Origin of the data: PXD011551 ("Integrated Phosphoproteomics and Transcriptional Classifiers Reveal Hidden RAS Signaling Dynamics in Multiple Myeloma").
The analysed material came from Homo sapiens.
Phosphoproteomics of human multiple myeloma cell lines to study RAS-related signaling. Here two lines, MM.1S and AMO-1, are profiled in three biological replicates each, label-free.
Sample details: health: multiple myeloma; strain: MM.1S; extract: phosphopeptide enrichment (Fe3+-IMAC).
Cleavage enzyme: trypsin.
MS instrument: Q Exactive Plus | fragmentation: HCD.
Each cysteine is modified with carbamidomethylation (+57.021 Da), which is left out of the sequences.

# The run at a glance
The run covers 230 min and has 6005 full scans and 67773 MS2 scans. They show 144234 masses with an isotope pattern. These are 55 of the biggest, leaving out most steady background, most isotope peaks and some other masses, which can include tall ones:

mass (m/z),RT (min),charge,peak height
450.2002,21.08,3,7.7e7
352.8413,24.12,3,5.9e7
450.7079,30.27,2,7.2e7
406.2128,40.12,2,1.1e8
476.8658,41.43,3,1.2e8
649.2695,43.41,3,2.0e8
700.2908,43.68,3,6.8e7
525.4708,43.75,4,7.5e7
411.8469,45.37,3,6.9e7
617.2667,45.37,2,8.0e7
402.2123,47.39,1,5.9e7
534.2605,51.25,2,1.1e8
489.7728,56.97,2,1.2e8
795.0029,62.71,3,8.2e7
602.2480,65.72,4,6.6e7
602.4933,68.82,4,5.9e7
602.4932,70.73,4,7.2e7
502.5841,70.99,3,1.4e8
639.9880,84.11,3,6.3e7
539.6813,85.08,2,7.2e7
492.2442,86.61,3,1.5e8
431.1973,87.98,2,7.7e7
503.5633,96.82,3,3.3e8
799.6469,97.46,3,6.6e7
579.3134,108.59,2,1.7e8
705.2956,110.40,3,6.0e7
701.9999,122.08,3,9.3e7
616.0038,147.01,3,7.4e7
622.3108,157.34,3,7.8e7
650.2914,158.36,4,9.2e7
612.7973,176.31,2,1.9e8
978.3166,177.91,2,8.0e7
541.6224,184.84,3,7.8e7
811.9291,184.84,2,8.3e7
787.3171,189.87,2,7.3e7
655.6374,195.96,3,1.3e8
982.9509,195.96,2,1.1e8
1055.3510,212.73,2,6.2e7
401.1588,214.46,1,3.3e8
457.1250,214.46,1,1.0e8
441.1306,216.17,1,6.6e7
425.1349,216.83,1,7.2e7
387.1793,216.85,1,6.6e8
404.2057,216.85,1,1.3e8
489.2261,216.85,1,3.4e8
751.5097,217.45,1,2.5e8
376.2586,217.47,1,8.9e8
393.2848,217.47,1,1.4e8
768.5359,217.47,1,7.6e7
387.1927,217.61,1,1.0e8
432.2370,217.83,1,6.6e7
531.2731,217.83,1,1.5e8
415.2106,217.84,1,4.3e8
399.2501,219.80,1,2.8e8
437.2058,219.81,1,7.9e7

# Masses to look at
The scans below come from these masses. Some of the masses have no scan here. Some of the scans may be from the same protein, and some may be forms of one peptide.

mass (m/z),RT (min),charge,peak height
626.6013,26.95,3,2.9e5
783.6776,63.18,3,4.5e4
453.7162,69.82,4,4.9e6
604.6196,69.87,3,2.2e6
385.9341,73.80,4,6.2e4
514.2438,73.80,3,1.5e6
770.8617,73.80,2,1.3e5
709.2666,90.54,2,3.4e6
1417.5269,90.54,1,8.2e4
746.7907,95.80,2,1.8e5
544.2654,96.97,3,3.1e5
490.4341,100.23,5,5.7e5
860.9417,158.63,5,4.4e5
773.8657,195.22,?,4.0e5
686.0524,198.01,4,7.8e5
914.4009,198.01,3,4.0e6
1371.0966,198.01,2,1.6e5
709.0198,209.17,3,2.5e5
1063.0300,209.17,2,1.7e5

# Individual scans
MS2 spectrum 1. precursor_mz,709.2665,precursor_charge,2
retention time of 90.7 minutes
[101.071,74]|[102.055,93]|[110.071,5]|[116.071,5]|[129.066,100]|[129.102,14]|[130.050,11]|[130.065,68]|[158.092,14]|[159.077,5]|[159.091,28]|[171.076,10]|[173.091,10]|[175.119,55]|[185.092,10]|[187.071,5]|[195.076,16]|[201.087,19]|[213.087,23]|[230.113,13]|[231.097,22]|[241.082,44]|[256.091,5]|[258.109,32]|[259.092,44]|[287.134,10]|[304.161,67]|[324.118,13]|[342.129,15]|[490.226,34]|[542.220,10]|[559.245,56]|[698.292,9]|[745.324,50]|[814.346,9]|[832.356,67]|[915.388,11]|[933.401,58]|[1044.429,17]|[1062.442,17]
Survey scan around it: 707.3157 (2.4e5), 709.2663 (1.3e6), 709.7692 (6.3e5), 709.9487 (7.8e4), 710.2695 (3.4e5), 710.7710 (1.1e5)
Labelled peaks: 101.071 = a2 | 102.055 = E immonium | 129.066 = b2 | 158.092 = y1-NH3 | 159.077 = internal-GE-CO | 159.091 = W immonium | 173.091 = internal-AE-CO | 175.119 = y1 | 187.071 = internal-GE | 201.087 = internal-AE | 213.087 = internal-ET-H2O | 230.113 = a3 | 231.097 = internal-ET | 241.082 = internal-EE-H2O | 258.109 = b3 | 259.092 = internal-EE | 287.134 = y2-NH3 | 304.161 = y2 | 490.226 = y4 | 559.245 = y5-H3PO4 | 745.324 = y6-H3PO4 | 832.356 = y7-H3PO4 | 933.401 = y8-H3PO4 | 1062.442 = y9-H3PO4
Possible identities: {"GAEETSWS[Phospho]GEER": 0.99}
Protein: Splicing factor, arginine/serine-rich 19 (SCAF1, Q9H7N4)

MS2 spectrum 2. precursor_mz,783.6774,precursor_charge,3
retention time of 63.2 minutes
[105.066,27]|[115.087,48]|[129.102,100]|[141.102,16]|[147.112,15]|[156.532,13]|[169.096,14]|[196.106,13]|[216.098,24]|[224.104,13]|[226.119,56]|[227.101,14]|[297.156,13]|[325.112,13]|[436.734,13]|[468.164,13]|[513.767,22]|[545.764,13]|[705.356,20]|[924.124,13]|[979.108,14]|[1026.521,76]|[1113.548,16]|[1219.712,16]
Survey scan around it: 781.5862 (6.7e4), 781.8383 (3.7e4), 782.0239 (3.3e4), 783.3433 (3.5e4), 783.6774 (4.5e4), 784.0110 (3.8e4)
Labelled peaks: 216.098 = b2 | 297.156 = internal-APQ | 436.734 = y7^2+ | 513.767 = y9^2+ | 705.356 = y13^2+ | 1026.521 = y9 | 1113.548 = y10
Possible identities: {"SQGS[Phospho]PEDSAPQASPGPSKQQER via the M+1 peak": 0.45, "SQGSPEDS[Phospho]APQASPGPSKQQER via the M+1 peak": 0.10}
Same sequence; the site is what is uncertain.
Protein: GEM-interacting protein (GMIP, Q9P107), if the peptide is right

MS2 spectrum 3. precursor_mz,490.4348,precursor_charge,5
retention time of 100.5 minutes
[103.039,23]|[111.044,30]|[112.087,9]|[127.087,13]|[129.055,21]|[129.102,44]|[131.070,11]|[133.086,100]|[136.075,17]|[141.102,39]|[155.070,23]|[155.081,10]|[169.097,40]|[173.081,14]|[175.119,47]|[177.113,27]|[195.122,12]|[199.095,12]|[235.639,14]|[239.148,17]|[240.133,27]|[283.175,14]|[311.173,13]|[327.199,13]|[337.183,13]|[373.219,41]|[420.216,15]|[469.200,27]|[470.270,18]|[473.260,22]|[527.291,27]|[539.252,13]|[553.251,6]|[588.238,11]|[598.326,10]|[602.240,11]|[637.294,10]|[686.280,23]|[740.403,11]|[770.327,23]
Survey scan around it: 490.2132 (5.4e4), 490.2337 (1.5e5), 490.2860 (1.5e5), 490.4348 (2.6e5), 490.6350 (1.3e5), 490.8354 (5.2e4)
Labelled peaks: 112.087 = R-NH3 immonium | 136.075 = Y immonium | 175.119 = y1 | 235.639 = y4^2+ | 240.133 = internal-APA | 311.173 = internal-APAA | 337.183 = b5-H3PO4^2+ | 373.219 = y3 | 469.200 = b7-H3PO4^2+ | 470.270 = y4 | 527.291 = y5 | 553.251 = b9-H3PO4^2+ | 598.326 = y6 | 602.240 = b9^2+ | 637.294 = b11-H3PO4^2+ | 686.280 = b11^2+ | 740.403 = y8 | 770.327 = b13^2+
Possible identities: {"YRQRS[Phospho]PS[Phospho]PAPAPAPAAAAGPPTR via the M+1 peak": 0.75, "Y[Phospho]RQRSPS[Phospho]PAPAPAPAAAAGPPTR via the M+1 peak": 0.10, "Y[Phospho]RQRS[Phospho]PSPAPAPAPAAAAGPPTR via the M+1 peak": 0.10}
Same sequence; the site is what is uncertain.
Protein: Splicing factor, arginine/serine-rich 19 (SCAF1, Q9H7N4)

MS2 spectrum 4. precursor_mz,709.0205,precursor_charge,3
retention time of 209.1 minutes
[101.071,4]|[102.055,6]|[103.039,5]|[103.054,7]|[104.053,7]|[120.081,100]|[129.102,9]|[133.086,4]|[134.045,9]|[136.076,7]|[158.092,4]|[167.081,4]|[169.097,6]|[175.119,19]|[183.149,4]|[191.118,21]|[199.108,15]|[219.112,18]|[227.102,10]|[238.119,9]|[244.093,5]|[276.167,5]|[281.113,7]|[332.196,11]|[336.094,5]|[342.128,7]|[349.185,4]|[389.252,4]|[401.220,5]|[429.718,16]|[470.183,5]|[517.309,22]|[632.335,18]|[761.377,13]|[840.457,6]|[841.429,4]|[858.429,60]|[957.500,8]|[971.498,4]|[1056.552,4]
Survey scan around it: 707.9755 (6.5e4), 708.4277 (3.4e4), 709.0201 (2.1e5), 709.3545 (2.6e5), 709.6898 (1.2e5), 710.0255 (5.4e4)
Labelled peaks: 101.071 = Q immonium | 102.055 = E immonium | 104.053 = M immonium | 120.081 = F immonium | 158.092 = y1-NH3 | 169.097 = internal-PA | 175.119 = y1 | 191.118 = a2 | 199.108 = internal-PE-CO | 219.112 = b2 | 227.102 = internal-PE | 244.093 = internal-DQ | 276.167 = y2 | 332.196 = b3 | 336.094 = internal-S[Phospho]PA | 342.128 = internal-PED | 389.252 = y3 | 401.220 = internal-AMVV | 429.718 = y7^2+ | 517.309 = y4 | 632.335 = y5 | 761.377 = y6 | 840.457 = b9-H3PO4 | 858.429 = y7 | 957.500 = y8 | 971.498 = b10-H3PO4
Possible identities: {"AFLASLS[Phospho]PAMVVPEDQLTR": 0.85, "AFLAS[Phospho]LSPAMVVPEDQLTR": 0.15}
Same sequence; the site is what is uncertain.
Protein: DNA replication factor Cdt1 (CDT1, Q9H211)

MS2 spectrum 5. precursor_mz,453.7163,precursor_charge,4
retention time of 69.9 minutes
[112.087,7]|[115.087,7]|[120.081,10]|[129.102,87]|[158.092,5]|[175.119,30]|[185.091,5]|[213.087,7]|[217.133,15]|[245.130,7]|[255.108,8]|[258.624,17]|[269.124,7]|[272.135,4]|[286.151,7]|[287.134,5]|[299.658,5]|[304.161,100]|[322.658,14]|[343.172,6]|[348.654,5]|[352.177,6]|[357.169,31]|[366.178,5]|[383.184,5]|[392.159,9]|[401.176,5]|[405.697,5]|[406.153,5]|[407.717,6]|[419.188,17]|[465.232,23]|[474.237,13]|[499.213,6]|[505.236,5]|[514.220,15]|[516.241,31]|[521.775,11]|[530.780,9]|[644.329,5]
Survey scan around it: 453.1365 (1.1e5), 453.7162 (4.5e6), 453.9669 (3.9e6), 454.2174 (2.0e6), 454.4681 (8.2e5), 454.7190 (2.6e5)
Labelled peaks: 112.087 = R-NH3 immonium | 120.081 = F immonium | 158.092 = y1-NH3 | 175.119 = y1 | 185.091 = internal-PD-CO | 213.087 = internal-PD | 217.133 = internal-PF-CO | 245.130 = internal-PF | 255.108 = b2-NH3 | 258.624 = y4^2+ | 272.135 = b2 | 286.151 = y2-H2O | 287.134 = y2-NH3 | 304.161 = y2 | 322.658 = b5^2+ | 357.169 = b6-H3PO4^2+ | 401.176 = b3 | 405.697 = b7-H3PO4^2+ | 419.188 = y3 | 499.213 = y4-NH3 | 516.241 = y4 | 644.329 = y5
Possible identities: {"DRESRS[Phospho]PFLKPDER": 0.95}
Protein: Splicing factor, arginine/serine-rich 19 (SCAF1, Q9H7N4)

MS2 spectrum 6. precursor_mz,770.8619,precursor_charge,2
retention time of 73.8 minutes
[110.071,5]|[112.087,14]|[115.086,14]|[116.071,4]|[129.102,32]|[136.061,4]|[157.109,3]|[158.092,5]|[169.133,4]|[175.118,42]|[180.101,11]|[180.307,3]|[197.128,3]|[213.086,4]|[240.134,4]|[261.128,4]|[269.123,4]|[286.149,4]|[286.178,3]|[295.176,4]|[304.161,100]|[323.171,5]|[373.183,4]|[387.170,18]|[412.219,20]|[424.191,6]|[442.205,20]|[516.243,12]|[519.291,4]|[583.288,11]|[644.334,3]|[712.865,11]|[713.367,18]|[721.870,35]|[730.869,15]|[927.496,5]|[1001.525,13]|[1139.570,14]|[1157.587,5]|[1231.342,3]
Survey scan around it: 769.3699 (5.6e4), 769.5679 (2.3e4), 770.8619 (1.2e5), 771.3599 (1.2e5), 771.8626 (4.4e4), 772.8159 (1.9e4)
Compared with scan 5, the neutral mass is about 271.13 Da lighter. Recurring here: scan 5's y1, y2, y4 and y5.
Labelled peaks: 112.087 = R-NH3 immonium | 157.109 = y1-H2O | 158.092 = y1-NH3 | 175.118 = y1 | 213.086 = internal-PD | 286.149 = y2-H2O | 304.161 = y2 | 373.183 = b3 | 442.205 = b4-H3PO4 | 516.243 = y4 | 644.334 = y5 | 721.870 = precursor-H3PO4^2+ | 927.496 = b8-H3PO4 | 1139.570 = b10-H3PO4
Possible identities: {"ESRS[Phospho]PFLKPDER": 0.98}
Protein: Splicing factor, arginine/serine-rich 19 (SCAF1, Q9H7N4)

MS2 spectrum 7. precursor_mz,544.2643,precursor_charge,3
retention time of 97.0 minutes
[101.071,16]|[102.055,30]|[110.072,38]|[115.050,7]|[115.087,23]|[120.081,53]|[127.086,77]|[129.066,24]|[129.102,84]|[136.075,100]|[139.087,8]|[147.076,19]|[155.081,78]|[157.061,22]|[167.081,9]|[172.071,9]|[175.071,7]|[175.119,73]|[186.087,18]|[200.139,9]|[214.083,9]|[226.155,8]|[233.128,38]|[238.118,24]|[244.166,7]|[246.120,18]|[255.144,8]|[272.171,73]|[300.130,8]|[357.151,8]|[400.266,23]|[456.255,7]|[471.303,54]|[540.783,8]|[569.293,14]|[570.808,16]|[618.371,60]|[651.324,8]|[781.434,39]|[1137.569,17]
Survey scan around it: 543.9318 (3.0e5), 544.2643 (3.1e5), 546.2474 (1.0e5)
Labelled peaks: 102.055 = E immonium | 127.086 = a2 | 155.081 = b2 | 175.119 = y1 | 456.255 = y8^2+ | 570.808 = y11^2+
Possible identities: {"GPS[Phospho]PAAASPEGSPLRR via the M+1 peak": 0.55}
Protein: GEM-interacting protein (GMIP, Q9P107), if the peptide is right

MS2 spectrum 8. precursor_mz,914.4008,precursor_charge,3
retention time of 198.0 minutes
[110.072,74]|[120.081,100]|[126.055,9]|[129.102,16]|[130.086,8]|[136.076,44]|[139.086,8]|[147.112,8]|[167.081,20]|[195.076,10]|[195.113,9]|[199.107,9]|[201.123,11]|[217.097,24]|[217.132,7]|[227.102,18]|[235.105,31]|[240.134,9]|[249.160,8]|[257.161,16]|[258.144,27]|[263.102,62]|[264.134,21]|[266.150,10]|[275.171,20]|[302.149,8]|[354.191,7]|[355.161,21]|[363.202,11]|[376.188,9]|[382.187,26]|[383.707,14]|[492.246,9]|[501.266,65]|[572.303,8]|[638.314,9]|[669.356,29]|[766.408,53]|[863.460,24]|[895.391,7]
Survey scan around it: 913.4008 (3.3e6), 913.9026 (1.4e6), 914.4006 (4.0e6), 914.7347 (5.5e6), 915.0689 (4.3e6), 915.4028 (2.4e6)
Labelled peaks: 110.072 = H immonium | 120.081 = F immonium | 129.102 = y1-H2O | 130.086 = y1-NH3 | 136.076 = Y immonium | 147.112 = y1 | 195.113 = internal-PP | 199.107 = internal-PT | 227.102 = internal-PE | 235.105 = a2 | 257.161 = y2-H2O | 258.144 = y2-NH3 | 263.102 = b2 | 266.150 = internal-PPA | 275.171 = y2 | 355.161 = internal-PEQ | 363.202 = internal-PPPA | 376.188 = b3 | 382.187 = internal-PFH | 383.707 = y7^2+ | 492.246 = internal-PPAPE | 501.266 = y4 | 572.303 = y5 | 669.356 = y6 | 766.408 = y7 | 863.460 = y8
Possible identities: {"FDIYDPFHPTDEAYS[Phospho]PPPAPEQK": 0.85}
Protein: Splicing factor, arginine/serine-rich 19 (SCAF1, Q9H7N4)

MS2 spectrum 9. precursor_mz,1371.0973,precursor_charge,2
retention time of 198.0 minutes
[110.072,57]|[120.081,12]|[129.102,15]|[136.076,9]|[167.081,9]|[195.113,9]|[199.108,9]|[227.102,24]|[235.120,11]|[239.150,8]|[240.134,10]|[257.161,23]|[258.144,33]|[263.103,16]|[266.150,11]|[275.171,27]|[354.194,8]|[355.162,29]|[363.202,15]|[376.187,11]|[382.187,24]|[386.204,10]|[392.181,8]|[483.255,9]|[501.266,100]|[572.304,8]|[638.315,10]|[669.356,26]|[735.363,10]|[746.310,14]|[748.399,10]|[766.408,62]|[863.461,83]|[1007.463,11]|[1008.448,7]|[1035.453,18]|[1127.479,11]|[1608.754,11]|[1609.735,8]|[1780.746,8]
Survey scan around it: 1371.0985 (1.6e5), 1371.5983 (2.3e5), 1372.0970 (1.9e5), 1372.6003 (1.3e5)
The same neutral mass as scan 8, at another charge and at about the same time. Shared peaks include that scan's b2, b3, y2, y4, y5, y6, y7 and y8.
Labelled peaks: 110.072 = H immonium | 120.081 = F immonium | 129.102 = y1-H2O | 136.076 = Y immonium | 195.113 = internal-PP | 199.108 = internal-PT | 227.102 = internal-PE | 235.120 = internal-HP | 257.161 = y2-H2O | 258.144 = y2-NH3 | 263.103 = b2 | 266.150 = internal-PPA | 275.171 = y2 | 355.162 = internal-PEQ | 363.202 = internal-PPPA | 376.187 = b3 | 382.187 = internal-PFH | 386.204 = y3-H2O | 392.181 = internal-DIY | 483.255 = y4-H2O | 501.266 = y4 | 572.304 = y5 | 669.356 = y6 | 746.310 = y13-NH3^2+ | 748.399 = y7-H2O | 766.408 = y7 | 863.461 = y8 | 1007.463 = a8 | 1035.453 = b8 | 1608.754 = y15-H3PO4 | 1780.746 = b15-H3PO4
Possible identities: {"FDIYDPFHPTDEAYS[Phospho]PPPAPEQK": 0.65, "FDIYDPFHPT[Phospho]DEAYSPPPAPEQK": 0.20}
Same sequence; the site is what is uncertain.
Protein: Splicing factor, arginine/serine-rich 19 (SCAF1, Q9H7N4)

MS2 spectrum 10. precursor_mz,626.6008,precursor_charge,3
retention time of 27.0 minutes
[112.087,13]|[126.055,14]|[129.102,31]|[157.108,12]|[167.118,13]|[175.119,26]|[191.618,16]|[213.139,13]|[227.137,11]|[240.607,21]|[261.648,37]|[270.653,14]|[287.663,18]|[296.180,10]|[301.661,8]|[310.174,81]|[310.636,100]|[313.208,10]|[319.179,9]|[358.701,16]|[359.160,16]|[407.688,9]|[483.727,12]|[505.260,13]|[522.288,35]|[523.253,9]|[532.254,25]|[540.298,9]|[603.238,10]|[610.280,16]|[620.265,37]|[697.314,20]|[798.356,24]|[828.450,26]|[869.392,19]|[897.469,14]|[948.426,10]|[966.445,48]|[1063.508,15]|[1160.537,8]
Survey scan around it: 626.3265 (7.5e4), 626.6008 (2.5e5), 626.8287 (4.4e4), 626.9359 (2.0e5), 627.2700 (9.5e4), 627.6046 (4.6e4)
Labelled peaks: 112.087 = R-NH3 immonium | 157.108 = b2^2+ | 175.119 = y1 | 191.618 = b3-H3PO4^2+ | 227.137 = b4-H3PO4^2+ | 240.607 = b3^2+ | 296.180 = b2-NH3 | 310.636 = b5-H3PO4^2+ | 313.208 = b2 | 359.160 = b6-H3PO4^2+ | 407.688 = b7-H3PO4^2+ | 483.727 = y10^2+ | 523.253 = y5 | 532.254 = y11^2+ | 610.280 = y6 | 620.265 = b5-H3PO4 | 697.314 = y7 | 798.356 = y8 | 869.392 = y9 | 948.426 = y10-H2O | 966.445 = y10 | 1063.508 = y11 | 1160.537 = y12
Possible identities: {"RRS[Phospho]AS[Phospho]PPPATSSSSSSR": 0.99}
Protein: Splicing factor, arginine/serine-rich 19 (SCAF1, Q9H7N4)

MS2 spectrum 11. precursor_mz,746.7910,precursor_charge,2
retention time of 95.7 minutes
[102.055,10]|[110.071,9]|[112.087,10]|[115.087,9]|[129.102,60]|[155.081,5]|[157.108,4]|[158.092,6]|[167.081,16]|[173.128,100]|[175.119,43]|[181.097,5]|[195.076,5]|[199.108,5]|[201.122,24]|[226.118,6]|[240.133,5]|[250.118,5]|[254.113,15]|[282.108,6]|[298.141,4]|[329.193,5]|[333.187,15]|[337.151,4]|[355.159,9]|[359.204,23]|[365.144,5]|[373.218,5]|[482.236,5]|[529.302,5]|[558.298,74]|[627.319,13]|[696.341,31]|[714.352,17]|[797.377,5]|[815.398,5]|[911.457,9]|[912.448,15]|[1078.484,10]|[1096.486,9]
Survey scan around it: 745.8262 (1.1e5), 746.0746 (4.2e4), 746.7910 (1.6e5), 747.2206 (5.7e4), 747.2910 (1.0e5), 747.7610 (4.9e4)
Labelled peaks: 112.087 = R-NH3 immonium | 155.081 = internal-PG | 157.108 = y1-H2O | 158.092 = y1-NH3 | 173.128 = a2 | 175.119 = y1 | 181.097 = internal-PT-H2O | 199.108 = internal-PT | 201.122 = b2 | 226.118 = internal-PGA | 298.141 = b3-H2O | 333.187 = y3 | 558.298 = y6 | 627.319 = y7-H3PO4 | 714.352 = y8-H3PO4 | 815.398 = y9-H3PO4 | 912.448 = y10-H3PO4
Possible identities: {"SLDS[Phospho]PTSS[Phospho]PGAGTR": 0.95}
Protein: GEM-interacting protein (GMIP, Q9P107)

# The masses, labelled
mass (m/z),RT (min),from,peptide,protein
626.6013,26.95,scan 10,RRS[Phospho]AS[Phospho]PPPATSSSSSSR,SCAF1
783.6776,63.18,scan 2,SQGS[Phospho]PEDSAPQASPGPSKQQER via the M+1 peak (only a guess),"GMIP, if the peptide is right"
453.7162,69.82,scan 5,DRESRS[Phospho]PFLKPDER,SCAF1
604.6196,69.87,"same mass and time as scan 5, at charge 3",DRESRS[Phospho]PFLKPDER,SCAF1
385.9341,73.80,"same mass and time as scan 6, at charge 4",ESRS[Phospho]PFLKPDER,SCAF1
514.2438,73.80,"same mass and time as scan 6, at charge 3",ESRS[Phospho]PFLKPDER,SCAF1
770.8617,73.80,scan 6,ESRS[Phospho]PFLKPDER,SCAF1
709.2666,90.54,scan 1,GAEETSWS[Phospho]GEER,SCAF1
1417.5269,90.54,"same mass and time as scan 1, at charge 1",GAEETSWS[Phospho]GEER,SCAF1
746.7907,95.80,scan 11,SLDS[Phospho]PTSS[Phospho]PGAGTR,GMIP
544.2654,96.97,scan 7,GPS[Phospho]PAAASPEGSPLRR via the M+1 peak (uncertain),"GMIP, if the peptide is right"
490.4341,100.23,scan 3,YRQRS[Phospho]PS[Phospho]PAPAPAPAAAAGPPTR via the M+1 peak (site uncertain),SCAF1
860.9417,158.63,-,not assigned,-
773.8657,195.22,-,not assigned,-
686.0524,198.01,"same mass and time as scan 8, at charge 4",FDIYDPFHPTDEAYS[Phospho]PPPAPEQK,SCAF1
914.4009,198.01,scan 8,FDIYDPFHPTDEAYS[Phospho]PPPAPEQK,SCAF1
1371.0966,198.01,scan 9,FDIYDPFHPTDEAYS[Phospho]PPPAPEQK (site uncertain),SCAF1
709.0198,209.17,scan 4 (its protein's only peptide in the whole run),AFLASLS[Phospho]PAMVVPEDQLTR (site uncertain),CDT1 (rests on one peptide)
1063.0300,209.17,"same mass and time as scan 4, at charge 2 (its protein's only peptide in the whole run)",AFLASLS[Phospho]PAMVVPEDQLTR (site uncertain),CDT1 (rests on one peptide)

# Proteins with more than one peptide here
- Scans 1, 3, 5, 6, 8, 9 and 10: 6 peptides of Splicing factor, arginine/serine-rich 19 (SCAF1, Q9H7N4). These scans cover residues 225-247, 494-516, 610-626, 869-882 and 958-969 of its 1312 residues.